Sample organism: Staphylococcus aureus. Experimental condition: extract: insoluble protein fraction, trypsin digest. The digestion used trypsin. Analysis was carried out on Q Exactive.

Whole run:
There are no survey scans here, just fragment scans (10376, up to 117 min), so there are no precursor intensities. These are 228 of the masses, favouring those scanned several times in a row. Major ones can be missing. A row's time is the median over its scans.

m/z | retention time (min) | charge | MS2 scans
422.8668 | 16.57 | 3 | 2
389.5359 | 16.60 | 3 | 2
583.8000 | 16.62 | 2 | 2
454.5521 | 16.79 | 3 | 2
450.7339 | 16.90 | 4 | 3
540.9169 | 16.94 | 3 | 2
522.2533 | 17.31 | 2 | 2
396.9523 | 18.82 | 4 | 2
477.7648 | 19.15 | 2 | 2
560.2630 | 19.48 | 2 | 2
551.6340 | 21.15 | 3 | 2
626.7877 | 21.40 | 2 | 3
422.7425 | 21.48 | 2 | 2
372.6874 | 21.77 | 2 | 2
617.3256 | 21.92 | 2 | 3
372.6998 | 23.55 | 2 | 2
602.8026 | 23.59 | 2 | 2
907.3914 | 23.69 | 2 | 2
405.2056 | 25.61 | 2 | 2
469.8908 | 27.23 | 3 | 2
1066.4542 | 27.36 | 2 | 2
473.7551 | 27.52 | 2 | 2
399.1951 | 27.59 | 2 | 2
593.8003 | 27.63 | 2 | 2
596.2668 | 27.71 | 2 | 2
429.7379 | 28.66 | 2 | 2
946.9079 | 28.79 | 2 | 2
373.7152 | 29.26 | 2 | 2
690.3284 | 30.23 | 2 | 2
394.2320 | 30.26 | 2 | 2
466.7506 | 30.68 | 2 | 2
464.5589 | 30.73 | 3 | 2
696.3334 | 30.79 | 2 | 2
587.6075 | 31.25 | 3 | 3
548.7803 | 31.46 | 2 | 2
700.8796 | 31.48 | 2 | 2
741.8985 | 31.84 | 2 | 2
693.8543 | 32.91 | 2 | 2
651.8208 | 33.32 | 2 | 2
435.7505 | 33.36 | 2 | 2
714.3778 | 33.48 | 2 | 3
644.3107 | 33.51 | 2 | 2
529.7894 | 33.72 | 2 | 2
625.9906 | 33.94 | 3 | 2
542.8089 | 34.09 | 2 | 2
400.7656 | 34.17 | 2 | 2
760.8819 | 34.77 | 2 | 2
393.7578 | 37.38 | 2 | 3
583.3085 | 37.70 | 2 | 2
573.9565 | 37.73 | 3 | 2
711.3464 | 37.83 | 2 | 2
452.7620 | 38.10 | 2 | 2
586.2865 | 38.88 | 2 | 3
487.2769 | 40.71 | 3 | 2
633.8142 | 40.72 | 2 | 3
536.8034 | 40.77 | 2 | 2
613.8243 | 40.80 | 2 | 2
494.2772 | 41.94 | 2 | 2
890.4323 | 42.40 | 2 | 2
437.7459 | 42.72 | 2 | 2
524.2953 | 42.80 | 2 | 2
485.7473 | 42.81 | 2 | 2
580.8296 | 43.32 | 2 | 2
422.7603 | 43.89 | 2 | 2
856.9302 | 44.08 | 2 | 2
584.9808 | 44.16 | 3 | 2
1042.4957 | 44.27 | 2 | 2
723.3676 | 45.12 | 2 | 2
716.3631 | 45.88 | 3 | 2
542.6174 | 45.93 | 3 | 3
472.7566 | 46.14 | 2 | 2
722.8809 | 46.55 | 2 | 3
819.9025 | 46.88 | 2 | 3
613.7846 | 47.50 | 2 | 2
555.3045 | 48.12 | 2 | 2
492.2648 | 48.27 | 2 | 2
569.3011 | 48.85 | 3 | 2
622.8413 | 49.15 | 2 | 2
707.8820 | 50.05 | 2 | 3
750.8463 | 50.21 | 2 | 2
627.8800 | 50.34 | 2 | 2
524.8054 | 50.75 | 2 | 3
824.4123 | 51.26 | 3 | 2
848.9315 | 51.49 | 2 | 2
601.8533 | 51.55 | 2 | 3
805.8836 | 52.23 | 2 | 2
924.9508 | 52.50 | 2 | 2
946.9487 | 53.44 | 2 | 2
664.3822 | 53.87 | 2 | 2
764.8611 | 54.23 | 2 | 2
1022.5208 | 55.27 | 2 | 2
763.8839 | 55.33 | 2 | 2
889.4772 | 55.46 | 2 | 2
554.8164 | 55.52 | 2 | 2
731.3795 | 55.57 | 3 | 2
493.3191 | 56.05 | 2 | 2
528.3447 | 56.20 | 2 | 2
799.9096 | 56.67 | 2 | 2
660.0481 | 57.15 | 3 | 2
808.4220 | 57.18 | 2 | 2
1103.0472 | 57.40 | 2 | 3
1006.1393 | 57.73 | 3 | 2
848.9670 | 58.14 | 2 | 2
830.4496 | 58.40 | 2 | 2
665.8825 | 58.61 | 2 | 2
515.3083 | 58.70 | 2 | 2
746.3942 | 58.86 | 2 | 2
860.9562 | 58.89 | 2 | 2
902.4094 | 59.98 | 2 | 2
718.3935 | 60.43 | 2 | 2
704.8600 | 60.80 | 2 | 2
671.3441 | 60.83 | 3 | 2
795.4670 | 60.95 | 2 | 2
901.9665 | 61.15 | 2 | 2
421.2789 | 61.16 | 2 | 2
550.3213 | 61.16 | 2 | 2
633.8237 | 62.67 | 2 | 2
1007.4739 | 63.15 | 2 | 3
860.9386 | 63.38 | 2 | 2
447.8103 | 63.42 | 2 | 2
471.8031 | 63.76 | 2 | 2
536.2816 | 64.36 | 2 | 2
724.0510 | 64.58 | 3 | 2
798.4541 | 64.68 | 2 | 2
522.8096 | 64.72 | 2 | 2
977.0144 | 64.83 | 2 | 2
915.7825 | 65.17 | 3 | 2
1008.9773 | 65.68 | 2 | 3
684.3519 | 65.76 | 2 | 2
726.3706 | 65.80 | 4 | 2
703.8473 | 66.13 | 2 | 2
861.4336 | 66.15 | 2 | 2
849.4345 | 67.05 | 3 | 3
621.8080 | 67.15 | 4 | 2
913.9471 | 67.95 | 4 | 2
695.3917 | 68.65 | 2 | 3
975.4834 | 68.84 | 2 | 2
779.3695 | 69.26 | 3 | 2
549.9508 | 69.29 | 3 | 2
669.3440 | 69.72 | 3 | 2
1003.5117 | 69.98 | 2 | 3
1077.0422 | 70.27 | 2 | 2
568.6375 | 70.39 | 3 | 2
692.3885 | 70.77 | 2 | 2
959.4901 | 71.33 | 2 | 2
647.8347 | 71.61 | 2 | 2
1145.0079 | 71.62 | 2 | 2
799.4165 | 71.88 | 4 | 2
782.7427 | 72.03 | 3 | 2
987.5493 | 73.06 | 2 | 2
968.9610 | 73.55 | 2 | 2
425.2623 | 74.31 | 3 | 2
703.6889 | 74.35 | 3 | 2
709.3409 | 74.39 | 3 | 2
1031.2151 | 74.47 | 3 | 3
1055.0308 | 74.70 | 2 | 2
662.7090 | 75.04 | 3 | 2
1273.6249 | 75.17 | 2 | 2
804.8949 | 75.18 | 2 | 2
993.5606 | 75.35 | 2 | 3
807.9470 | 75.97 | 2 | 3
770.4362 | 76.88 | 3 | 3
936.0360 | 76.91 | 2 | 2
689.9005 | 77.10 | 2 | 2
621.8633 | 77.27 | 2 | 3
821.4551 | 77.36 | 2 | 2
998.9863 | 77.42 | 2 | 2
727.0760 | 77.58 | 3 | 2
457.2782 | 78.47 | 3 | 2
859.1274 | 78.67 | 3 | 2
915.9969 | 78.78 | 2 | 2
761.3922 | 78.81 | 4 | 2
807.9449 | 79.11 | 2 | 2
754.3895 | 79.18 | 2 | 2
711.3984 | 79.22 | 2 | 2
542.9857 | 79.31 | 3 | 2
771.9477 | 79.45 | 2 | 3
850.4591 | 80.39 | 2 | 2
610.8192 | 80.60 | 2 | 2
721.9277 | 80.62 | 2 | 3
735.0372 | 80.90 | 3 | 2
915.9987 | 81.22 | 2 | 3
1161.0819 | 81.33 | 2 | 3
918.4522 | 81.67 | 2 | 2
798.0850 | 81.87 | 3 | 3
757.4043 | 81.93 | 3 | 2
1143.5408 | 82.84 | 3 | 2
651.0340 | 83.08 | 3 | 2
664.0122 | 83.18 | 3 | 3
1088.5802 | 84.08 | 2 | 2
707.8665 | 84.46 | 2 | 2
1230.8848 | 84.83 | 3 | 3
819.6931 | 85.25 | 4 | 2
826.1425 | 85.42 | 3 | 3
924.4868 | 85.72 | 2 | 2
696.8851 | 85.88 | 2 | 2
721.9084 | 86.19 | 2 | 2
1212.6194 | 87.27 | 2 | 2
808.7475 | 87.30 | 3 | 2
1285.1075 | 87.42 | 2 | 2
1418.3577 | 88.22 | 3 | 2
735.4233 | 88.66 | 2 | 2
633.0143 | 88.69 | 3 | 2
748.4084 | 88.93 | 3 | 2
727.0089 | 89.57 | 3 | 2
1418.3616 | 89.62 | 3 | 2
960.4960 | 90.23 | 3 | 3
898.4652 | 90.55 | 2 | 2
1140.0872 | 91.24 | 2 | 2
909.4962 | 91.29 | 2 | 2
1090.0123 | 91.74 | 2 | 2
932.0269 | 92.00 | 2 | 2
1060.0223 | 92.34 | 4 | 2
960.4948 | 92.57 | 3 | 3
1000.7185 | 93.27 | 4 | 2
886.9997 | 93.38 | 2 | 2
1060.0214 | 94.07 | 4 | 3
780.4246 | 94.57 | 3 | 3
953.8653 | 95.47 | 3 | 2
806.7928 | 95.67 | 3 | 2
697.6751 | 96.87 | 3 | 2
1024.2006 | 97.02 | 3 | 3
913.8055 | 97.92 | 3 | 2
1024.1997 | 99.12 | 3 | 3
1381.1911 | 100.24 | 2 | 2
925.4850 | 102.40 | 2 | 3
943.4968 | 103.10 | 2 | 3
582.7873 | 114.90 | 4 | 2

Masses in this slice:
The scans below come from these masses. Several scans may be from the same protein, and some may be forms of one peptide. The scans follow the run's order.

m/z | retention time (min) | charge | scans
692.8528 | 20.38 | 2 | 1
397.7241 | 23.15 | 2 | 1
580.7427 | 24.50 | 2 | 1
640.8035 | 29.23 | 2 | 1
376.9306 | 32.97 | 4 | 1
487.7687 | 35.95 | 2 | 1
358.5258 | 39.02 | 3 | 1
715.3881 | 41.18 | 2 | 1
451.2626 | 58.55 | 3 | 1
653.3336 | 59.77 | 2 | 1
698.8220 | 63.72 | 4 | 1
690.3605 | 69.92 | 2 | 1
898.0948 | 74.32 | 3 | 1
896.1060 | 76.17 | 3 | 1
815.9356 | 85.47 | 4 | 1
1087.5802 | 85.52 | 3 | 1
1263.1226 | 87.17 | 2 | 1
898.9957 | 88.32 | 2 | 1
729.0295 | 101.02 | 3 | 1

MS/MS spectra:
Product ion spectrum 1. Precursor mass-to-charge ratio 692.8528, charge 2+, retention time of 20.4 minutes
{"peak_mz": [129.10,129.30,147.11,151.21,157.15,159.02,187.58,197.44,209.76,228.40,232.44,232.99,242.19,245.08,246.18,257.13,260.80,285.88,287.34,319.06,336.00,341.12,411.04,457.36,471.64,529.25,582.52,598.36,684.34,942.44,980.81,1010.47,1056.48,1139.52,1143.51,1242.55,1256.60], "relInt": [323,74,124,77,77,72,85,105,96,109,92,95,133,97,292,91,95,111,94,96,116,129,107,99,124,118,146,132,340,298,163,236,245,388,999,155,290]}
Peak annotations: 147.11 [y1 +K] | 246.18 [y2 +V] | 942.44 [y8] | 1056.48 [y9 +N] | 1143.51 [y10 +S] | 1256.60 [y11 +L] | 242.19 [b2 +KL] | 1010.47 [b9] | 1139.52 [b10 +E] | 129.10 [y1-H2O] | 684.34 [precursor-NH3++] | 245.08 [DE internal]
Top hit: KLSNSYTTDEVK
Posterior probability: 0.99
Source protein: UPF0354 protein SAV1743 (SAV1743, Q99TC1)

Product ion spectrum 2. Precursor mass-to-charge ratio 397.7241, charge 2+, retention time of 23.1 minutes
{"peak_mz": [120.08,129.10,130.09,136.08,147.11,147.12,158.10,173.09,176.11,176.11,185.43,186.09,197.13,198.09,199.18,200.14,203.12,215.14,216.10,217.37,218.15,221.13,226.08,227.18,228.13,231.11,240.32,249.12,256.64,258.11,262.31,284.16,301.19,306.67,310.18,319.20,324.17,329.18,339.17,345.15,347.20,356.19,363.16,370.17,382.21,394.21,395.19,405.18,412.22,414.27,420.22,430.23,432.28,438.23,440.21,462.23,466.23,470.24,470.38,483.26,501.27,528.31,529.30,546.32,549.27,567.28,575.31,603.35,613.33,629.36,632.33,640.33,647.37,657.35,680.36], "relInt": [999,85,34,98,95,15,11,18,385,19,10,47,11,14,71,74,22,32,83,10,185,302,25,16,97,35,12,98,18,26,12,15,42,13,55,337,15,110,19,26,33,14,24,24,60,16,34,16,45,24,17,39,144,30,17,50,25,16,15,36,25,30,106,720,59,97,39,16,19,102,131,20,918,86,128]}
Peak annotations: 147.11 [y1 +K] | 218.15 [y2 +A] | 319.20 [y3 +T] | 432.28 [y4 +L] | 546.32 [y5 +N] | 647.37 [y6 +T] | 249.12 [b2 +FT] | 363.16 [b3 +N] | 129.10 [y1-H2O] | 130.09 [y1-NH3] | 200.14 [y2-H2O] | 301.19 [y3-H2O] | 414.27 [y4-H2O] | 528.31 [y5-H2O] | 529.30 [y5-NH3] | 629.36 [y6-H2O] | 231.11 [b2-H2O] | 345.15 [b3-H2O] | 221.13 [a2] | 173.09 [TA internal] | 197.13 [LT-H2O internal] | 198.09 [TN-H2O internal] | 215.14 [LT internal] | 216.10 [TN internal] | 228.13 [NL internal] | 329.18 [TNL internal] | 430.23 [TNLT internal] | 120.08 [imm(F)]
Top hit: FTNLTAK
Posterior probability: 0.99
Source protein: Aminoacyltransferase FemA (femA, P0A0A5)

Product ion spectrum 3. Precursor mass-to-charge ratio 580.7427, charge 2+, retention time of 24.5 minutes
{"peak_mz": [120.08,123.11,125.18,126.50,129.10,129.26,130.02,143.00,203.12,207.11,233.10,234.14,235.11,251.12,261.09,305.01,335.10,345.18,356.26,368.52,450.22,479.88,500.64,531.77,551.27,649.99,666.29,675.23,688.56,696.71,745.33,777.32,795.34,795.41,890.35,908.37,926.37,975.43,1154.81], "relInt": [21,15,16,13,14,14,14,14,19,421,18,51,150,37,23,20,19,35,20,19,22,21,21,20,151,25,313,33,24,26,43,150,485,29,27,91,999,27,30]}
Peak annotations: 234.14 [y2 +SK] | 450.22 [y4 +SE] | 551.27 [y5 +T] | 666.29 [y6 +D] | 795.34 [y7 +E] | 926.37 [y8 +M] | 235.11 [b2 +SF] | 129.10 [y1-H2O] | 345.18 [y3-H2O] | 777.32 [y7-H2O] | 908.37 [y8-H2O] | 207.11 [a2] | 233.10 [ME-CO internal] | 261.09 [ME internal] | 120.08 [imm(F)]
Top hit: SFMEDTSESK
Posterior probability: 0.99
Source protein: Aminoacyltransferase FemA (femA, P0A0A5)

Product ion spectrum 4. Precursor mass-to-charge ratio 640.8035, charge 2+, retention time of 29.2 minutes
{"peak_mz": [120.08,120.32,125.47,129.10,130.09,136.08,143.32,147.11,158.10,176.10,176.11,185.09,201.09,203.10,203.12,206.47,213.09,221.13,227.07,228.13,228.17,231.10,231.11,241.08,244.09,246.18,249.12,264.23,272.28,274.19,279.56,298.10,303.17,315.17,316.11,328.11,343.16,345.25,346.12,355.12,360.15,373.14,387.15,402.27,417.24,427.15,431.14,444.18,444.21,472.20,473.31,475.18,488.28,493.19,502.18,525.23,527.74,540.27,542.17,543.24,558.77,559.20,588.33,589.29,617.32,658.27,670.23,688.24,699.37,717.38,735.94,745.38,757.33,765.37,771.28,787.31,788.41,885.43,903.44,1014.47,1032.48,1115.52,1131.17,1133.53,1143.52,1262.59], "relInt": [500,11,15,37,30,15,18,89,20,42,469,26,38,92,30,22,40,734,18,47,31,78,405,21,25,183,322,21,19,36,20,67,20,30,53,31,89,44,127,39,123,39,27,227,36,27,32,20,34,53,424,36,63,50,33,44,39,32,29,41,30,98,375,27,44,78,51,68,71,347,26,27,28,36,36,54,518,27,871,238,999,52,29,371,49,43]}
Peak annotations: 147.11 [y1 +K] | 246.18 [y2 +V] | 345.25 [y3 +V] | 402.27 [y4 +G] | 473.31 [y5 +A] | 588.33 [y6 +D] | 717.38 [y7 +E] | 788.41 [y8 +A] | 903.44 [y9 +D] | 1032.48 [y10 +E] | 1133.53 [y11 +T] | 249.12 [b2 +FT] | 493.19 [b4 +ED] | 129.10 [y1-H2O] | 130.09 [y1-NH3] | 228.17 [y2-H2O] | 699.37 [y7-H2O] | 885.43 [y9-H2O] | 1014.47 [y10-H2O] | 1115.52 [y11-H2O] | 231.11 [b2-H2O] | 360.15 [b3-H2O] | 475.18 [b4-H2O] | 221.13 [a2] | 201.09 [AE internal] | 203.10 [TE-CO internal] | 213.09 [TE-H2O internal] | 228.13 [AGV internal] | 231.10 [TE internal] | 244.09 [DAG internal] | 298.10 [EDA-H2O internal] | 316.11 [EDA internal] | 328.11 [TED-H2O internal] | 343.16 [DAGV internal] | 346.12 [TED internal] | 373.14 [EDAG internal] | 387.15 [AEDA internal] | 431.14 [DAED internal] | 120.08 [imm(F)]
Top hit: FTEDAEDAGVVK
Posterior probability: 0.99
Source protein: Aminoacyltransferase FemA (femA, P0A0A5)

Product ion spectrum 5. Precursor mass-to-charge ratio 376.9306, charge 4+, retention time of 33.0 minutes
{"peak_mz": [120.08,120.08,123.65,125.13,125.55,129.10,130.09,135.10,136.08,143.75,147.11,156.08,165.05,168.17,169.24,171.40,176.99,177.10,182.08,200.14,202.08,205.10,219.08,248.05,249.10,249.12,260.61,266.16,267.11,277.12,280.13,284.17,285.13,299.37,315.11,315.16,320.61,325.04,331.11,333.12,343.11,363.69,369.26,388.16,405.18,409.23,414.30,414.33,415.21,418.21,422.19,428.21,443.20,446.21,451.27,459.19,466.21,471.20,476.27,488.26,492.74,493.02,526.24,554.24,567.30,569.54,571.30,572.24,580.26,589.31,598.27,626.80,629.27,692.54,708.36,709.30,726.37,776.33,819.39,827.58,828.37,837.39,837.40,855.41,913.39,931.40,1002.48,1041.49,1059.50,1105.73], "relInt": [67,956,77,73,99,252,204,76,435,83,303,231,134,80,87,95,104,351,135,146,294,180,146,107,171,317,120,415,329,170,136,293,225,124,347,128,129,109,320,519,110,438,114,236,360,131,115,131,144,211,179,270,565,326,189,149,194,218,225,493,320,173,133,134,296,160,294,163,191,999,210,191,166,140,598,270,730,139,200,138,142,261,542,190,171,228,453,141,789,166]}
Peak annotations: 147.11 [y1 +K] | 284.17 [y2 +H] | 488.26 [y4 +GF] | 589.31 [y5 +T] | 726.37 [y6 +H] | 363.69 [y6++] | 855.41 [y7 +E] | 428.21 [y7++] | 1002.48 [y8 +F] | 1059.50 [y9 +G] | 219.08 [b2 +MS] | 333.12 [b3 +N] | 446.21 [b4 +L] | 129.10 [y1-H2O] | 130.09 [y1-NH3] | 266.16 [y2-H2O] | 571.30 [y5-H2O] | 708.36 [y6-H2O] | 837.40 [y7-H2O] | 492.74 [y8-H2O++] | 1041.49 [y9-H2O] | 315.11 [b3-H2O] | 418.21 [a4] | 177.10 [GF-CO internal] | 202.08 [SN internal] | 205.10 [GF internal] | 249.10 [EH-H2O internal] | 249.12 [FE-CO internal] | 267.11 [EH internal] | 277.12 [FE internal] | 285.13 [FH internal] | 315.16 [SNL internal] | 443.20 [HTGF internal] | 471.20 [GFEH internal] | 120.08 [imm(F)]
Top hit: MSNLGFEHTGFHK
Posterior probability: 0.99
Source protein: Aminoacyltransferase FemA (femA, P0A0A5)

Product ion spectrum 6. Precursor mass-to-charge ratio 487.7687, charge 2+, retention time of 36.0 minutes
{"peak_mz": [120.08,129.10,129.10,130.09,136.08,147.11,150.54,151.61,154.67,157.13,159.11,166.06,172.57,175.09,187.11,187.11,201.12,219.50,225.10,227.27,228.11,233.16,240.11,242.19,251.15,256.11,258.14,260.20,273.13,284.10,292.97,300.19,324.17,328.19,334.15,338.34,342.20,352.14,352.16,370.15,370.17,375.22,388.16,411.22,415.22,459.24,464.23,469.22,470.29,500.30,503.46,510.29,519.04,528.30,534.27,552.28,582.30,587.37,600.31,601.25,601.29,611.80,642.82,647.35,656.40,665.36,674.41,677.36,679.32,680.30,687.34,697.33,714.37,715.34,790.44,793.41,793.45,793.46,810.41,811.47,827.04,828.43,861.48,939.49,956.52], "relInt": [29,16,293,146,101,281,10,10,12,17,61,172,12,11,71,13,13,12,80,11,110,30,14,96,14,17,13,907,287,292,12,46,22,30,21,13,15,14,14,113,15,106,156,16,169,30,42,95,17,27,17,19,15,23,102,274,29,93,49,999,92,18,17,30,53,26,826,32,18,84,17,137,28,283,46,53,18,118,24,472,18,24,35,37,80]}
Peak annotations: 147.11 [y1 +K] | 260.20 [y2 +L] | 375.22 [y3 +D] | 587.37 [y5 +VL] | 674.41 [y6 +S] | 811.47 [y7 +H] | 388.16 [b3 +YHS] | 600.31 [b5 +VL] | 715.34 [b6 +D] | 828.43 [b7 +L] | 129.10 [y1-H2O] | 130.09 [y1-NH3] | 242.19 [y2-H2O] | 470.29 [y4-H2O] | 656.40 [y6-H2O] | 793.46 [y7-H2O] | 370.15 [b3-H2O] | 469.22 [b4-H2O] | 582.30 [b5-H2O] | 697.33 [b6-H2O] | 810.41 [b7-H2O] | 273.13 [a2] | 687.34 [a6] | 159.11 [SV-CO internal] | 187.11 [SV internal] | 225.10 [HS internal] | 300.19 [SVL internal] | 324.17 [HSV internal] | 328.19 [VLD internal] | 342.20 [LDL internal] | 415.22 [SVLD internal] | 136.08 [imm(Y)]
Top hit: YHSVLDLK
Posterior probability: 0.99
Source protein: Aminoacyltransferase FemA (femA, P0A0A5)

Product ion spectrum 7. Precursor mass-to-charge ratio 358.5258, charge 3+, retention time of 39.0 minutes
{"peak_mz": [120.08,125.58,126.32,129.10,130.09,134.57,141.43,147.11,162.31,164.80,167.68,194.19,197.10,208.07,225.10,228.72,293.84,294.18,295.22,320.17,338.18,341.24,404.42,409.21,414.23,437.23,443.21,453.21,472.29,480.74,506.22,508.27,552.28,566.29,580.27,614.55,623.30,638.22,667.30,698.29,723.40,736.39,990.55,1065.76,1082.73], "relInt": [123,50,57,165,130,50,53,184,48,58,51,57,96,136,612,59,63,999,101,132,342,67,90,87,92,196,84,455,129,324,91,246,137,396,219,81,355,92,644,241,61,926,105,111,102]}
Peak annotations: 147.11 [y1 +K] | 294.18 [y2 +F] | 409.21 [y3 +D] | 508.27 [y4 +V] | 623.30 [y5 +D] | 736.39 [y6 +L] | 437.23 [y7++ +H] | 480.74 [y8++ +S] | 338.18 [b3 +LSH] | 566.29 [b5 +LD] | 129.10 [y1-H2O] | 130.09 [y1-NH3] | 320.17 [b3-H2O] | 197.10 [SH-CO internal] | 225.10 [SH internal] | 443.21 [LDVD internal] | 453.21 [SHLD internal] | 120.08 [imm(F)]
Top hit: LSHLDVDFK
Posterior probability: 0.99
Source protein: UPF0354 protein SAV1743 (SAV1743, Q99TC1)

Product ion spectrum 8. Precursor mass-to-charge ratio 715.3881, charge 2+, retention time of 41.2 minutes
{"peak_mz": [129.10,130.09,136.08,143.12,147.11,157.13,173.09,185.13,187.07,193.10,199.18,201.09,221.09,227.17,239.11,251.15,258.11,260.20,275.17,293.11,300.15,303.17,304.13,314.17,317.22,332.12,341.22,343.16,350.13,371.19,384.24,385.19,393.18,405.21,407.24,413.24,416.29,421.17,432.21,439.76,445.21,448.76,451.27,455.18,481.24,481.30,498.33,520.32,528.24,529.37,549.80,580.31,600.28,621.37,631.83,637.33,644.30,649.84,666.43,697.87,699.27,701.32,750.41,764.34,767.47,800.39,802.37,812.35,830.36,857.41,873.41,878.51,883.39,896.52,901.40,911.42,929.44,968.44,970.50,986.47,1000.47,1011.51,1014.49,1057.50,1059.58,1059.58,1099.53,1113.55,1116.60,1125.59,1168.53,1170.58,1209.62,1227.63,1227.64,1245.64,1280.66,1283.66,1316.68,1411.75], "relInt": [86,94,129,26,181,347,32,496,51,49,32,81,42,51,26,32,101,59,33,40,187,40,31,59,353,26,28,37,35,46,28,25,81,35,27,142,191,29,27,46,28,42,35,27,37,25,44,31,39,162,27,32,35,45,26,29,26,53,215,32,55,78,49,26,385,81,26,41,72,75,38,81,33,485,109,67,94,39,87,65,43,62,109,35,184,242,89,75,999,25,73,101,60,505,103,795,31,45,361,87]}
Peak annotations: 147.11 [y1 +K] | 260.20 [y2 +I] | 317.22 [y3 +G] | 416.29 [y4 +V] | 529.37 [y5 +L] | 666.43 [y6 +H] | 767.47 [y7 +T] | 384.24 [y7++] | 896.52 [y8 +E] | 448.76 [y8++] | 1059.58 [y9 +Y] | 1116.60 [y10 +G] | 1245.64 [y11 +E] | 1316.68 [y12 +A] | 185.13 [b2 +LA] | 314.17 [b3 +E] | 371.19 [b4 +G] | 764.34 [b7 +YET] | 901.40 [b8 +H] | 1014.49 [b9 +L] | 1113.55 [b10 +V] | 1170.58 [b11 +G] | 1283.66 [b12 +I] | 129.10 [y1-H2O] | 130.09 [y1-NH3] | 878.51 [y8-H2O] | 439.76 [y8-H2O++] | 549.80 [y10-H2O++] | 1227.64 [y11-H2O] | 649.84 [y12-H2O++] | 883.39 [b8-H2O] | 157.13 [a2] | 873.41 [a8] | 173.09 [AE-CO internal] | 187.07 [EG internal] | 193.10 [GY-CO internal] | 201.09 [AE internal] | 221.09 [GY internal] | 239.11 [TH internal] | 251.15 [HL internal] | 258.11 [AEG internal] | 293.11 [YE internal] | 332.12 [EGY-H2O internal] | 350.13 [EGY internal] | 407.24 [HLVG internal] | 421.17 [AEGY internal] | 451.27 [THLV internal] | 481.24 [ETHL internal] | 136.08 [imm(Y)]
Top hit: LAEGYETHLVGIK
Posterior probability: 0.99
Source protein: Aminoacyltransferase FemA (femA, P0A0A5)

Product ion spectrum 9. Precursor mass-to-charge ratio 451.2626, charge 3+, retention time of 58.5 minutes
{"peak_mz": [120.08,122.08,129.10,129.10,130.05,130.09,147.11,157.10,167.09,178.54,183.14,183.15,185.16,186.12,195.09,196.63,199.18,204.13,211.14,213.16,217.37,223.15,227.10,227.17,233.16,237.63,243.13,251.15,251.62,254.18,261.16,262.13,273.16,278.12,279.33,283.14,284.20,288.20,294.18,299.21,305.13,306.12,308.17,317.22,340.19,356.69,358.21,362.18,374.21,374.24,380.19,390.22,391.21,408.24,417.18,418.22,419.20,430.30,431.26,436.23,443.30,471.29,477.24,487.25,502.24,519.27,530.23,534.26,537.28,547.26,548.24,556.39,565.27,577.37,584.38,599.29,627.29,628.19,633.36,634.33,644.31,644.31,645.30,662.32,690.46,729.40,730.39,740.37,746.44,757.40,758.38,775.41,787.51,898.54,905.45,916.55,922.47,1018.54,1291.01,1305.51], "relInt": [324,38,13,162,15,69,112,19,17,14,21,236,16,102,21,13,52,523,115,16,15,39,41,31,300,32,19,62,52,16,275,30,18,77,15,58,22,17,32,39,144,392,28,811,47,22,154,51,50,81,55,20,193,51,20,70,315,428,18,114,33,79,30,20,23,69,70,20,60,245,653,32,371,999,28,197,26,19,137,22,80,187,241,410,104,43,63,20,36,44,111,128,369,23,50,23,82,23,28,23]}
Peak annotations: 147.11 [y1 +K] | 204.13 [y2 +G] | 317.22 [y3 +L] | 430.30 [y4 +I] | 577.37 [y5 +F] | 690.46 [y6 +I] | 787.51 [y7 +P] | 916.55 [y8 +E] | 436.23 [b4] | 565.27 [b5 +E] | 283.14 [b5++] | 662.32 [b6 +P] | 775.41 [b7 +I] | 922.47 [b8 +F] | 129.10 [y1-H2O] | 130.09 [y1-NH3] | 186.12 [y2-H2O] | 299.21 [y3-H2O] | 898.54 [y8-H2O] | 305.13 [b3-H2O] | 306.12 [b3-NH3] | 418.22 [b4-H2O] | 419.20 [b4-NH3] | 547.26 [b5-H2O] | 548.24 [b5-NH3] | 644.31 [b6-H2O] | 645.30 [b6-NH3] | 757.40 [b7-H2O] | 758.38 [b7-NH3] | 905.45 [b8-NH3] | 1018.54 [b9-NH3] | 408.24 [a4] | 537.28 [a5] | 634.33 [a6] | 167.09 [GH-CO internal] | 183.15 [PI-CO internal] | 195.09 [GH internal] | 199.18 [IL-CO internal] | 211.14 [PI internal] | 223.15 [HL-CO internal] | 227.10 [EP internal] | 227.17 [IL internal] | 233.16 [IF-CO internal] | 243.13 [LE internal] | 251.15 [HL internal] | 261.16 [IF internal] | 284.20 [ILG internal] | 308.17 [GHL internal] | 340.19 [LEP internal] | 358.21 [PIF internal] | 362.18 [HLE-H2O internal] | 374.24 [IFI internal] | 380.19 [HLE internal] | 431.26 [FILG internal] | 471.29 [PIFI internal] | 477.24 [HLEP internal] | 487.25 [EPIF internal] | 584.38 [PIFIL internal] | 120.08 [imm(F)]
Top hit: QGHLEPIFILGK
Posterior probability: 0.99
Source protein: UPF0354 protein SAV1743 (SAV1743, Q99TC1)

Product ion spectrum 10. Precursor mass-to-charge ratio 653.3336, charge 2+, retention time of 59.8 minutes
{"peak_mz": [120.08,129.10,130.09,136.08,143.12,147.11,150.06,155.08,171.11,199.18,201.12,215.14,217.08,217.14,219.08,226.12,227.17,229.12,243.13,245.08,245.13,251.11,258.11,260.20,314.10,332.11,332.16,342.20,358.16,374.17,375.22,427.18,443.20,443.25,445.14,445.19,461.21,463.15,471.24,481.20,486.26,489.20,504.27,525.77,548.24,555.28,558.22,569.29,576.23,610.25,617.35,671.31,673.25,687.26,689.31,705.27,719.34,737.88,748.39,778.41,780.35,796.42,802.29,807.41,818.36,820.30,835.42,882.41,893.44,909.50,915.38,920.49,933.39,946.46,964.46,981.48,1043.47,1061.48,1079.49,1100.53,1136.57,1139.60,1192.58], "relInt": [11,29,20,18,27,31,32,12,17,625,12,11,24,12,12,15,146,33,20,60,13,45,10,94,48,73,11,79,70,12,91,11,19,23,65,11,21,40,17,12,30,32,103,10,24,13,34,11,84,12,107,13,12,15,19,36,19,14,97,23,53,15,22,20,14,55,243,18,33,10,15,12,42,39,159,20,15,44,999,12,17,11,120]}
Peak annotations: 147.11 [y1 +K] | 260.20 [y2 +L] | 375.22 [y3 +D] | 504.27 [y4 +E] | 617.35 [y5 +L] | 748.39 [y6 +M] | 835.42 [y7 +S] | 964.46 [y8 +E] | 1079.49 [y9 +D] | 1192.58 [y10 +I] | 227.17 [b2 +LI] | 342.20 [b3 +D] | 471.24 [b4 +E] | 689.31 [b6 +SM] | 129.10 [y1-H2O] | 130.09 [y1-NH3] | 486.26 [y4-H2O] | 946.46 [y8-H2O] | 1061.48 [y9-H2O] | 671.31 [b6-H2O] | 199.18 [a2] | 443.25 [a4] | 201.12 [ID-CO internal] | 215.14 [LE-CO internal] | 217.08 [ES internal] | 217.14 [ML-CO internal] | 219.08 [SM internal] | 229.12 [ID internal] | 243.13 [LE internal] | 245.08 [DE internal] | 245.13 [ML internal] | 314.10 [DES-H2O internal] | 332.11 [DES internal] | 332.16 [SML internal] | 358.16 [IDE internal] | 374.17 [MLE internal] | 445.19 [IDES internal] | 461.21 [ESML internal] | 463.15 [DESM internal] | 489.20 [MLED internal]
Top hit: LIDESMLEDLK
Posterior probability: 0.99
Source protein: UPF0354 protein SAV1743 (SAV1743, Q99TC1)

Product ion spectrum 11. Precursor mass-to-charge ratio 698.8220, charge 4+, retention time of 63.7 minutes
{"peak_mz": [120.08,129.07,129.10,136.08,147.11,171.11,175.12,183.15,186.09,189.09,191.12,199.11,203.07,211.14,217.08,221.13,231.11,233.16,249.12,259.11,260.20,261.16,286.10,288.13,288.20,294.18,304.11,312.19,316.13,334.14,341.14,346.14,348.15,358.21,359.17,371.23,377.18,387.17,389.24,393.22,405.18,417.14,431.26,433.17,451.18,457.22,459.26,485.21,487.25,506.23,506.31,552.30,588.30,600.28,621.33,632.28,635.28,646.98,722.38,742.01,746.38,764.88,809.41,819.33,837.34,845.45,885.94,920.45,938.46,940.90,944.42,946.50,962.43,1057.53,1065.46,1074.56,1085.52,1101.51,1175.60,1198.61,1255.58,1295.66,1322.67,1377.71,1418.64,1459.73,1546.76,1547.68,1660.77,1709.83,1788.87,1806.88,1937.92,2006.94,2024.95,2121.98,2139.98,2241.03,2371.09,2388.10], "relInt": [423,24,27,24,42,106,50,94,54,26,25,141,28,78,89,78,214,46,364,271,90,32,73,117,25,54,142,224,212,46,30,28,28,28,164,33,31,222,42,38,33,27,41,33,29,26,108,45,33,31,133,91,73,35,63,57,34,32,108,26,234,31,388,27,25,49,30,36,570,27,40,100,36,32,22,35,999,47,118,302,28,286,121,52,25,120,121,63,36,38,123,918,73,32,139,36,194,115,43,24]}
Peak annotations: 147.11 [y1 +K] | 260.20 [y2 +L] | 389.24 [y3 +E] | 552.30 [y4 +Y] | 746.38 [y6 +GH] | 845.45 [y7 +V] | 946.50 [y8 +T] | 1074.56 [y9 +Q] | 1175.60 [y10 +T] | 588.30 [y10++] | 1322.67 [y11 +F] | 1459.73 [y12 +H] | 487.25 [y12+++] | 1546.76 [y13 +S] | 1709.83 [y14 +Y] | 1806.88 [y15 +P] | 1937.92 [y16 +M] | 2024.95 [y17 +S] | 2139.98 [y18 +D] | 2241.03 [y19 +T] | 2388.10 [y20 +F] | 334.14 [b3 +EFG] | 405.18 [b4 +A] | 129.10 [y1-H2O] | 371.23 [y3-H2O] | 1057.53 [y9-NH3] | 764.88 [y13-H2O++] | 1788.87 [y15-H2O] | 2006.94 [y17-H2O] | 2121.98 [y18-H2O] | 259.11 [b2-H2O] | 316.13 [b3-H2O] | 387.17 [b4-H2O] | 635.28 [b6-H2O] | 837.34 [b8-H2O] | 249.12 [a2] | 377.18 [a4] | 129.07 [GA internal] | 189.09 [TD-CO internal] | 203.07 [DS internal] | 217.08 [TD internal] | 286.10 [TDS-H2O internal] | 304.11 [TDS internal] | 348.15 [PYS internal] | 451.18 [FTDS internal] | 457.22 [VGHY internal] | 485.21 [PYSH internal] | 632.28 [PYSHF internal] | 120.08 [imm(F)] | 136.08 [imm(Y)]
Top hit: EFGAFTDSMPYSHFTQTVGHYELK
Posterior probability: 0.99
Source protein: Aminoacyltransferase FemA (femA, P0A0A5)

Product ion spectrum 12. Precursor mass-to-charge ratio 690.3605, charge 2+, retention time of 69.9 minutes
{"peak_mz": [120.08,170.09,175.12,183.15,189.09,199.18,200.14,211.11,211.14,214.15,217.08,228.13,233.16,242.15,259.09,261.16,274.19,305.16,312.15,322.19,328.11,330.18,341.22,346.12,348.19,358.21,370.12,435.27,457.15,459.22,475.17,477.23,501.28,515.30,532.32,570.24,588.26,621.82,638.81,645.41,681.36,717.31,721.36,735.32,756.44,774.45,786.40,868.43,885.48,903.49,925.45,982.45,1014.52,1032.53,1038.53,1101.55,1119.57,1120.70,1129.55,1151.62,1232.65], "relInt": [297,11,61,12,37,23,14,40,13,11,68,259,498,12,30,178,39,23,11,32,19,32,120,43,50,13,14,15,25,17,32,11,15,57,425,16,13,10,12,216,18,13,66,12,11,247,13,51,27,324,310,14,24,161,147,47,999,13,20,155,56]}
Peak annotations: 175.12 [y1 +R] | 322.19 [y2 +F] | 435.27 [y3 +I] | 532.32 [y4 +P] | 645.41 [y5 +L] | 774.45 [y6 +E] | 903.49 [y7 +E] | 1032.53 [y8 +E] | 1119.57 [y9 +S] | 1232.65 [y10 +L] | 261.16 [b2 +FL] | 348.19 [b3 +S] | 477.23 [b4 +E] | 735.32 [b6 +EE] | 305.16 [y2-NH3] | 515.30 [y4-NH3] | 756.44 [y6-H2O] | 885.48 [y7-H2O] | 1014.52 [y8-H2O] | 1101.55 [y9-H2O] | 330.18 [b3-H2O] | 459.22 [b4-H2O] | 588.26 [b5-H2O] | 717.31 [b6-H2O] | 233.16 [a2] | 681.36 [precursor-H2O++] | 183.15 [LP-CO internal] | 189.09 [SE-CO internal] | 211.14 [LP internal] | 217.08 [SE internal] | 259.09 [EE internal] | 328.11 [SEE-H2O internal] | 346.12 [SEE internal] | 358.21 [PIF internal] | 475.17 [SEEE internal] | 120.08 [imm(F)]
Top hit: FLSEEELPIFR
Posterior probability: 0.90
Source protein: Aminoacyltransferase FemA (femA, P0A0A5)
Probably co-isolated: VQLIGFGNFEVR, 2+, precursor 689.88. Ions: 228.13 [b2] | 274.19 [y2] | 341.22 [b3] | 721.36 [y6] | 868.43 [y7] | 925.45 [y8] | 1038.53 [y9] | 1151.62 [y10]

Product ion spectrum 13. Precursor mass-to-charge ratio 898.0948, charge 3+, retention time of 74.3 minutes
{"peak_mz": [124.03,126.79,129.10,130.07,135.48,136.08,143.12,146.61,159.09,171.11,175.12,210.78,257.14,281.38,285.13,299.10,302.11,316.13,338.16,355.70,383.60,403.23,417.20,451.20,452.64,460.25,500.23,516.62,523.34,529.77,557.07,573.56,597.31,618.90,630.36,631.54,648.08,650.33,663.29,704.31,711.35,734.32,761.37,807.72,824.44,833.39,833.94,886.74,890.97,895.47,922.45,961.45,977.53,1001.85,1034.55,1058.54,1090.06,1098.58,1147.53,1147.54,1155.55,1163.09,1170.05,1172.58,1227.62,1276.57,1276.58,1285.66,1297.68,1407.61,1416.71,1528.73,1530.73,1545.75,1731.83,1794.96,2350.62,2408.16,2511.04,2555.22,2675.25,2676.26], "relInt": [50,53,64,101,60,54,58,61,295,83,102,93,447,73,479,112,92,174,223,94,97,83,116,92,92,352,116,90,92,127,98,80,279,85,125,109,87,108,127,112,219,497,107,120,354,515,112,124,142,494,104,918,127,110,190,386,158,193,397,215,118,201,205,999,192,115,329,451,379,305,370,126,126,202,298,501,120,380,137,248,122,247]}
Peak annotations: 175.12 [y1 +R] | 403.23 [y3 +ID] | 460.25 [y4 +G] | 597.31 [y5 +H] | 711.35 [y6 +N] | 824.44 [y7 +L] | 895.47 [y8 +A] | 1058.54 [y9 +Y] | 529.77 [y9++] | 1172.58 [y10 +N] | 1285.66 [y11 +I] | 1416.71 [y12 +M] | 1545.75 [y13 +E] | 1731.83 [y14 +W] | 2408.16 [y21] | 2555.22 [y22 +F] | 285.13 [b2 +HF] | 500.23 [b5 +AGS] | 663.29 [b6 +Y] | 734.32 [b7 +A] | 833.39 [b8 +V] | 417.20 [b8++] | 961.45 [b9 +Q] | 1147.53 [b10 +W] | 1276.58 [b11 +E] | 1407.61 [b12 +M] | 704.31 [b12++] | 1155.55 [y10-NH3] | 1528.73 [y13-NH3] | 338.16 [b3-H2O] | 257.14 [a2] | 143.12 [AV-CO internal] | 171.11 [AV internal] | 316.13 [WE internal] | 136.08 [imm(Y)] | 159.09 [imm(W)]
Top hit: HFAGSYAVQWEMINYALNHGIDR
Posterior probability: 0.99
Source protein: Aminoacyltransferase FemA (femA, P0A0A5)

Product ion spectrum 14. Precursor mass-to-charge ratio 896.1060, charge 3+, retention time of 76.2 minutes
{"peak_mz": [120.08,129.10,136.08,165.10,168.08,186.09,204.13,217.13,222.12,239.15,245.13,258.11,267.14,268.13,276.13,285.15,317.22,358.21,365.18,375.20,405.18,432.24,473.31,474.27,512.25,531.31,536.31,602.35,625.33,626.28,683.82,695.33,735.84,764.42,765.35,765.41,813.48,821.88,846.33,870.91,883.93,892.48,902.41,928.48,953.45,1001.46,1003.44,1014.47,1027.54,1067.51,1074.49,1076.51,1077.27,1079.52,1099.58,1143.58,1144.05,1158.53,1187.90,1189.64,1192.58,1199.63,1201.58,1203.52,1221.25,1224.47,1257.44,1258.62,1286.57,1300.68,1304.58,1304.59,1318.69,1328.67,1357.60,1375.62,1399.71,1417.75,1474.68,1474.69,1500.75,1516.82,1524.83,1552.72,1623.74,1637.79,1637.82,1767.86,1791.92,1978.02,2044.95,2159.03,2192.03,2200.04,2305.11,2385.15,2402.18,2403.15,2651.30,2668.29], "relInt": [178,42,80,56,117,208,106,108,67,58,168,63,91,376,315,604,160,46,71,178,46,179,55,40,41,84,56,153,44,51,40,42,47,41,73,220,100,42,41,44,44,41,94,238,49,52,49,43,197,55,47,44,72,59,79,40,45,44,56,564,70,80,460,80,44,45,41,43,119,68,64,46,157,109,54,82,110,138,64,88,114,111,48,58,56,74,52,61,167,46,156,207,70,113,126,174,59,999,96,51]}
Peak annotations: 204.13 [y2 +GK] | 317.22 [y3 +L] | 432.24 [y4 +D] | 531.31 [y5 +V] | 602.35 [y6 +A] | 765.41 [y7 +Y] | 928.48 [y8 +Y] | 1027.54 [y9 +V] | 1199.63 [y11 +TA] | 1328.67 [y12 +E] | 1399.71 [y13 +A] | 1500.75 [y14 +T] | 1637.82 [y15 +H] | 883.93 [y16++ +E] | 2044.95 [y18 +YD] | 1079.52 [y19++ +I] | 2305.11 [y20 +F] | 1201.58 [y21++ +P] | 186.09 [b2 +QG] | 285.15 [b3 +V] | 129.10 [y1-H2O] | 1014.47 [y18-NH3++] | 1144.05 [y20-H2O++] | 1192.58 [y21-H2O++] | 168.08 [b2-H2O] | 267.14 [b3-H2O] | 268.13 [b3-NH3] | 365.18 [b4-NH3] | 512.25 [b5-NH3] | 625.33 [b6-NH3] | 870.91 [b16-H2O++] | 217.13 [PF-CO internal] | 245.13 [PF internal] | 358.21 [PFI internal] | 120.08 [imm(F)] | 136.08 [imm(Y)]
Top hit: QGVPFIYDEHTAETAVYYAVDLGK
Posterior probability: 0.99
Source protein: UPF0354 protein SAV1743 (SAV1743, Q99TC1)

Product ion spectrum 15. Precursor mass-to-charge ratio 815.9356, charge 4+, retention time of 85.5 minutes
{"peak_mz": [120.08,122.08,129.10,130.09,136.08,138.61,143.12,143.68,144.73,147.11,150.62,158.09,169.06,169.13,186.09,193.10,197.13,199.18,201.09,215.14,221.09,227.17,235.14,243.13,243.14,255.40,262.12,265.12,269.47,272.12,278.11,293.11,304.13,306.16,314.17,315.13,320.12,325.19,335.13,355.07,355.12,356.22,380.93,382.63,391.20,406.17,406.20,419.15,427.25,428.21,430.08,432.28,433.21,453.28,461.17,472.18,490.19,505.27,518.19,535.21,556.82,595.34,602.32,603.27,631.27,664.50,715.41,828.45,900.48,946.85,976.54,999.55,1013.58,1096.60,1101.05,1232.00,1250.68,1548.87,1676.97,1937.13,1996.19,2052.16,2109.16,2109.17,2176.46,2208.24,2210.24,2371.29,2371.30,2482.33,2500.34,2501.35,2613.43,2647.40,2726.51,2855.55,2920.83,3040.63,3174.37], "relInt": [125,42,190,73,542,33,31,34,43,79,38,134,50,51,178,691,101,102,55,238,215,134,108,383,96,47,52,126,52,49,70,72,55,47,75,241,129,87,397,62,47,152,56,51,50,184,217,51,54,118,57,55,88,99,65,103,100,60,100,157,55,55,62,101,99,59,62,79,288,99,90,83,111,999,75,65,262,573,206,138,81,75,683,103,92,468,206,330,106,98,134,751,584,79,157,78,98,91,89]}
Peak annotations: 147.11 [y1 +K] | 432.28 [y4 +TAL] | 595.34 [y5 +Y] | 900.48 [y8 +YAA] | 999.55 [y9 +V] | 1096.60 [y10 +P] | 1548.87 [y14] | 1676.97 [y15 +K] | 1937.13 [y17 +FI] | 2052.16 [y18 +D] | 2109.17 [y19 +G] | 2208.24 [y20 +V] | 2371.30 [y21 +Y] | 2500.34 [y22 +E] | 1250.68 [y22++] | 2613.43 [y23 +I] | 2726.51 [y24 +I] | 2855.55 [y25 +E] | 3040.63 [y27 +NA] | 221.09 [b2 +GY] | 335.13 [b3 +N] | 406.17 [b4 +A] | 535.21 [b5 +E] | 129.10 [y1-H2O] | 130.09 [y1-NH3] | 2482.33 [y22-H2O] | 518.19 [b5-NH3] | 631.27 [b6-NH3] | 193.10 [a2] | 158.09 [NA-CO internal] | 169.13 [PV-CO internal] | 186.09 [NA internal] | 197.13 [PV internal] | 199.18 [II-CO internal] | 201.09 [AE internal] | 215.14 [EI-CO internal] | 227.17 [II internal] | 243.13 [EI internal] | 243.14 [NK internal] | 265.12 [YT internal] | 272.12 [VGD internal] | 278.11 [YN internal] | 293.11 [EY internal] | 314.17 [AEI internal] | 315.13 [NAE internal] | 320.12 [GDF internal] | 325.19 [PIN internal] | 356.22 [EII internal] | 406.20 [IEY internal] | 427.25 [AEII internal] | 428.21 [NAEI internal] | 433.21 [GDFI internal] | 453.28 [KPIN internal] | 505.27 [IEYV internal] | 120.08 [imm(F)] | 136.08 [imm(Y)]
Top hit: GYNAEIIEYVGDFIKPINKPVYAAYTALK
Posterior probability: 0.99
Source protein: Aminoacyltransferase FemA (femA, P0A0A5)

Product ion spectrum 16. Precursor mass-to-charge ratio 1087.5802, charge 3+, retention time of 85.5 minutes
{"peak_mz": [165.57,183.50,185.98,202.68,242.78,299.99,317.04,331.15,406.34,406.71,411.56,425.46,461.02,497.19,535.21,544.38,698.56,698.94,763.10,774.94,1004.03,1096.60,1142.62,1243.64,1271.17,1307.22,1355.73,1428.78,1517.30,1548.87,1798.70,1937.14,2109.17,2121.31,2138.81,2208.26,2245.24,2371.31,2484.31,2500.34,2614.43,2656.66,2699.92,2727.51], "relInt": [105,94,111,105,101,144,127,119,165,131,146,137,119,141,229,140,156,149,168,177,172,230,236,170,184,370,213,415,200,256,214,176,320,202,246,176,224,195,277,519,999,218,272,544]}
Same neutral mass as scan 15, at another charge and at about the same time. Shared peaks include that scan's b5, y10, y14, y17, y19, y20, y21 and y22.
Peak annotations: 1096.60 [y10] | 1548.87 [y14] | 774.94 [y14++] | 1937.14 [y17 +FIK] | 2109.17 [y19 +GD] | 2208.26 [y20 +V] | 2371.31 [y21 +Y] | 2500.34 [y22 +E] | 1307.22 [y23++ +I] | 535.21 [b5]
Top hit: GYNAEIIEYVGDFIKPINKPVYAAYTALK
Posterior probability: 0.90
Source protein: Aminoacyltransferase FemA (femA, P0A0A5)

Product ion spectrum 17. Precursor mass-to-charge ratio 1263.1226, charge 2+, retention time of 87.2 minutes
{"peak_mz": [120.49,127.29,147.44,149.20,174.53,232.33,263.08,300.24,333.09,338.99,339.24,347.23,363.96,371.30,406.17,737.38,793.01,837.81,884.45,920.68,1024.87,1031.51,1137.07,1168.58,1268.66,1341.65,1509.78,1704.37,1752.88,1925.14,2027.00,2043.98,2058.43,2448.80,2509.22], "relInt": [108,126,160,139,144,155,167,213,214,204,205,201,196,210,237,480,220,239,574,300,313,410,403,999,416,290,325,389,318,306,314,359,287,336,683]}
Peak annotations: 347.23 [y3 +LSK] | 737.38 [y6 +FNE] | 884.45 [y7 +F] | 1031.51 [y8 +F] | 1168.58 [y9 +H] | 1509.78 [y12 +ELV] | 2043.98 [y16]
Top hit: GPVIDYENQELVHFFFNELSK
Posterior probability: 0.90
Source protein: Aminoacyltransferase FemA (femA, P0A0A5)

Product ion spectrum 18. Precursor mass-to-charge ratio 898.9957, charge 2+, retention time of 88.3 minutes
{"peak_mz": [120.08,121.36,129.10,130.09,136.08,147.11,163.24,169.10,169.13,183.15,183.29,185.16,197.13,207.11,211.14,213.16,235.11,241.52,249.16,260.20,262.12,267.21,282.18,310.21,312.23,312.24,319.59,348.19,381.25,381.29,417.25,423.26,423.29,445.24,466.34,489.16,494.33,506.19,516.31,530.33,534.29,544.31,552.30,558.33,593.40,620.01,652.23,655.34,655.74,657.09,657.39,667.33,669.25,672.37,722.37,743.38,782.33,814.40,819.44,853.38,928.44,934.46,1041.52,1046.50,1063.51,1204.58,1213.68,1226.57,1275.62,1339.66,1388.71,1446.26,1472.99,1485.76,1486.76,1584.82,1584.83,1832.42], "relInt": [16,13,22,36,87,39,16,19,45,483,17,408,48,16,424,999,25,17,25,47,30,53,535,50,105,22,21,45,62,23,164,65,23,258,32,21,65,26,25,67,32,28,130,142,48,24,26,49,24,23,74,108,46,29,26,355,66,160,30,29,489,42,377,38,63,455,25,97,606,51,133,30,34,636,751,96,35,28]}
Peak annotations: 147.11 [y1 +K] | 260.20 [y2 +I] | 423.26 [y3 +Y] | 552.30 [y4 +E] | 667.33 [y5 +D] | 814.40 [y6 +F] | 928.44 [y7 +N] | 1041.52 [y8 +I] | 1204.58 [y9 +Y] | 1275.62 [y10 +A] | 1388.71 [y11 +L] | 1485.76 [y12 +P] | 743.38 [y12++] | 1584.83 [y13 +V] | 213.16 [b2 +VL] | 312.23 [b3 +V] | 593.40 [b6 +PLA] | 129.10 [y1-H2O] | 130.09 [y1-NH3] | 534.29 [y4-H2O] | 185.16 [a2] | 169.13 [VP-CO internal] | 183.15 [PL-CO internal] | 197.13 [VP internal] | 207.11 [AY-CO internal] | 211.14 [PL internal] | 235.11 [AY internal] | 262.12 [NF internal] | 282.18 [PLA internal] | 310.21 [LVP internal] | 348.19 [LAY internal] | 381.25 [VPLA internal] | 423.29 [LVPL internal] | 445.24 [PLAY internal] | 506.19 [NFDE internal] | 558.33 [PLAYI internal] | 672.37 [PLAYIN internal] | 120.08 [imm(F)] | 136.08 [imm(Y)] | 1486.76 [y12 M+1]
Top hit: VLVPLAYINFDEYIK
Posterior probability: 0.99
Source protein: Aminoacyltransferase FemA (femA, P0A0A5)

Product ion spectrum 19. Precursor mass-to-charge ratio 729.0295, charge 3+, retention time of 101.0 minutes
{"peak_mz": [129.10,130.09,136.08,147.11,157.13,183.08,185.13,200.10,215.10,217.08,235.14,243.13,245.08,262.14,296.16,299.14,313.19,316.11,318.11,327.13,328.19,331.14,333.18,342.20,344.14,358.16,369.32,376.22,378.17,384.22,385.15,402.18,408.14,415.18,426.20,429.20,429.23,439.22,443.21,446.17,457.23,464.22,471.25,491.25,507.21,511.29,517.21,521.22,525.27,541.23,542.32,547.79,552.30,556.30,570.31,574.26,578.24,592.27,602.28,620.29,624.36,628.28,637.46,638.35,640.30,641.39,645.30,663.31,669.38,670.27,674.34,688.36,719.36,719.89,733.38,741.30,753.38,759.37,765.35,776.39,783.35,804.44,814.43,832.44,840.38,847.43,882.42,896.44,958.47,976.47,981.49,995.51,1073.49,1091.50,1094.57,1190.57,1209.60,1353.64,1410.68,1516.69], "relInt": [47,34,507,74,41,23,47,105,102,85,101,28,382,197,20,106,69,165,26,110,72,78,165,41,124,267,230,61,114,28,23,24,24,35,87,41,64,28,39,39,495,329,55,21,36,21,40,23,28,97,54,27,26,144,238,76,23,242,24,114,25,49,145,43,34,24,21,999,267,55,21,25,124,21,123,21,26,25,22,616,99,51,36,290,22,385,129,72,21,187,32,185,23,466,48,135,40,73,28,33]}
Peak annotations: 147.11 [y1 +K] | 262.14 [y2 +D] | 333.18 [y3 +A] | 464.22 [y4 +M] | 592.27 [y5 +Q] | 663.31 [y6 +A] | 776.39 [y7 +I] | 847.43 [y8 +A] | 976.47 [y9 +E] | 1091.50 [y10 +D] | 1190.57 [y11 +V] | 1516.69 [y13 +YY] | 328.19 [b3 +IVD] | 457.23 [b4 +E] | 570.31 [b5 +I] | 669.38 [b6 +V] | 832.44 [b7 +Y] | 995.51 [b8 +Y] | 1094.57 [b9 +V] | 1209.60 [b10 +D] | 129.10 [y1-H2O] | 130.09 [y1-NH3] | 574.26 [y5-H2O] | 645.30 [y6-H2O] | 759.37 [y7-NH3] | 1073.49 [y10-H2O] | 439.22 [b4-H2O] | 552.30 [b5-H2O] | 814.43 [b7-H2O] | 429.23 [a4] | 542.32 [a5] | 641.39 [a6] | 804.44 [a7] | 157.13 [AI-CO internal] | 185.13 [AI internal] | 200.10 [AQ internal] | 215.10 [VD internal] | 217.08 [DE-CO internal] | 243.13 [EI internal] | 245.08 [DE internal] | 299.14 [YY-CO internal] | 313.19 [IAQ internal] | 316.11 [DEA internal] | 318.11 [MAD internal] | 327.13 [YY internal] | 331.14 [AQM internal] | 342.20 [EIV internal] | 344.14 [VDE internal] | 358.16 [DEI internal] | 376.22 [IVY internal] | 378.17 [YVD internal] | 384.22 [AIAQ internal] | 402.18 [AQMA internal] | 415.18 [VDEA internal] | 426.20 [VYY internal] | 429.20 [DEAI internal] | 446.17 [QMAD internal] | 507.21 [YVDE internal] | 525.27 [VYYV internal] | 541.23 [YYVD internal] | 136.08 [imm(Y)]
Top hit: IVDEIVYYVDEAIAQMADK
Posterior probability: 0.99
Source protein: UPF0354 protein SAV1743 (SAV1743, Q99TC1)

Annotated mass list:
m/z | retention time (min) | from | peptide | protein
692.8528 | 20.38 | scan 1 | KLSNSYTTDEVK | SAV1743
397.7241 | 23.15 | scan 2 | FTNLTAK | femA
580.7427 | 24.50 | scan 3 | SFMEDTSESK | femA
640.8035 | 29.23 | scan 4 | FTEDAEDAGVVK | femA
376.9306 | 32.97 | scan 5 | MSNLGFEHTGFHK | femA
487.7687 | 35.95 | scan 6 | YHSVLDLK | femA
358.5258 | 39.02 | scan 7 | LSHLDVDFK | SAV1743
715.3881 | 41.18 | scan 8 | LAEGYETHLVGIK | femA
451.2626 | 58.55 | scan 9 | QGHLEPIFILGK | SAV1743
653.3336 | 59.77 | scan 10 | LIDESMLEDLK | SAV1743
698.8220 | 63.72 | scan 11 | EFGAFTDSMPYSHFTQTVGHYELK | femA
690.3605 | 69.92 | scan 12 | FLSEEELPIFR | femA
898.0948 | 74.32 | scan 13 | HFAGSYAVQWEMINYALNHGIDR | femA
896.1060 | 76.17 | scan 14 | QGVPFIYDEHTAETAVYYAVDLGK | SAV1743
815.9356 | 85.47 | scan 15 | GYNAEIIEYVGDFIKPINKPVYAAYTALK | femA
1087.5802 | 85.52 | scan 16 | GYNAEIIEYVGDFIKPINKPVYAAYTALK | femA
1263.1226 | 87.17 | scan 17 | GPVIDYENQELVHFFFNELSK | femA
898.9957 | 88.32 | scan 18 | VLVPLAYINFDEYIK | femA
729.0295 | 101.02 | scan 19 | IVDEIVYYVDEAIAQMADK | SAV1743

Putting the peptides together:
- Scans 1, 7, 9, 10, 14 and 19: 6 peptides of UPF0354 protein SAV1743 (SAV1743, Q99TC1). These scans cover residues 14-22, 59-77, 102-125, 129-139, 155-166 and 249-260 of its 285 residues.
- Scans 2, 3, 4, 5, 6, 8, 11, 12, 13, 15, 16, 17 and 18: 12 peptides of Aminoacyltransferase FemA (femA, P0A0A5). These scans cover residues 3-46, 75-95, 135-147, 157-164, 195-215, 236-250, 338-360, 370-381 and 385-413 of its 420 residues.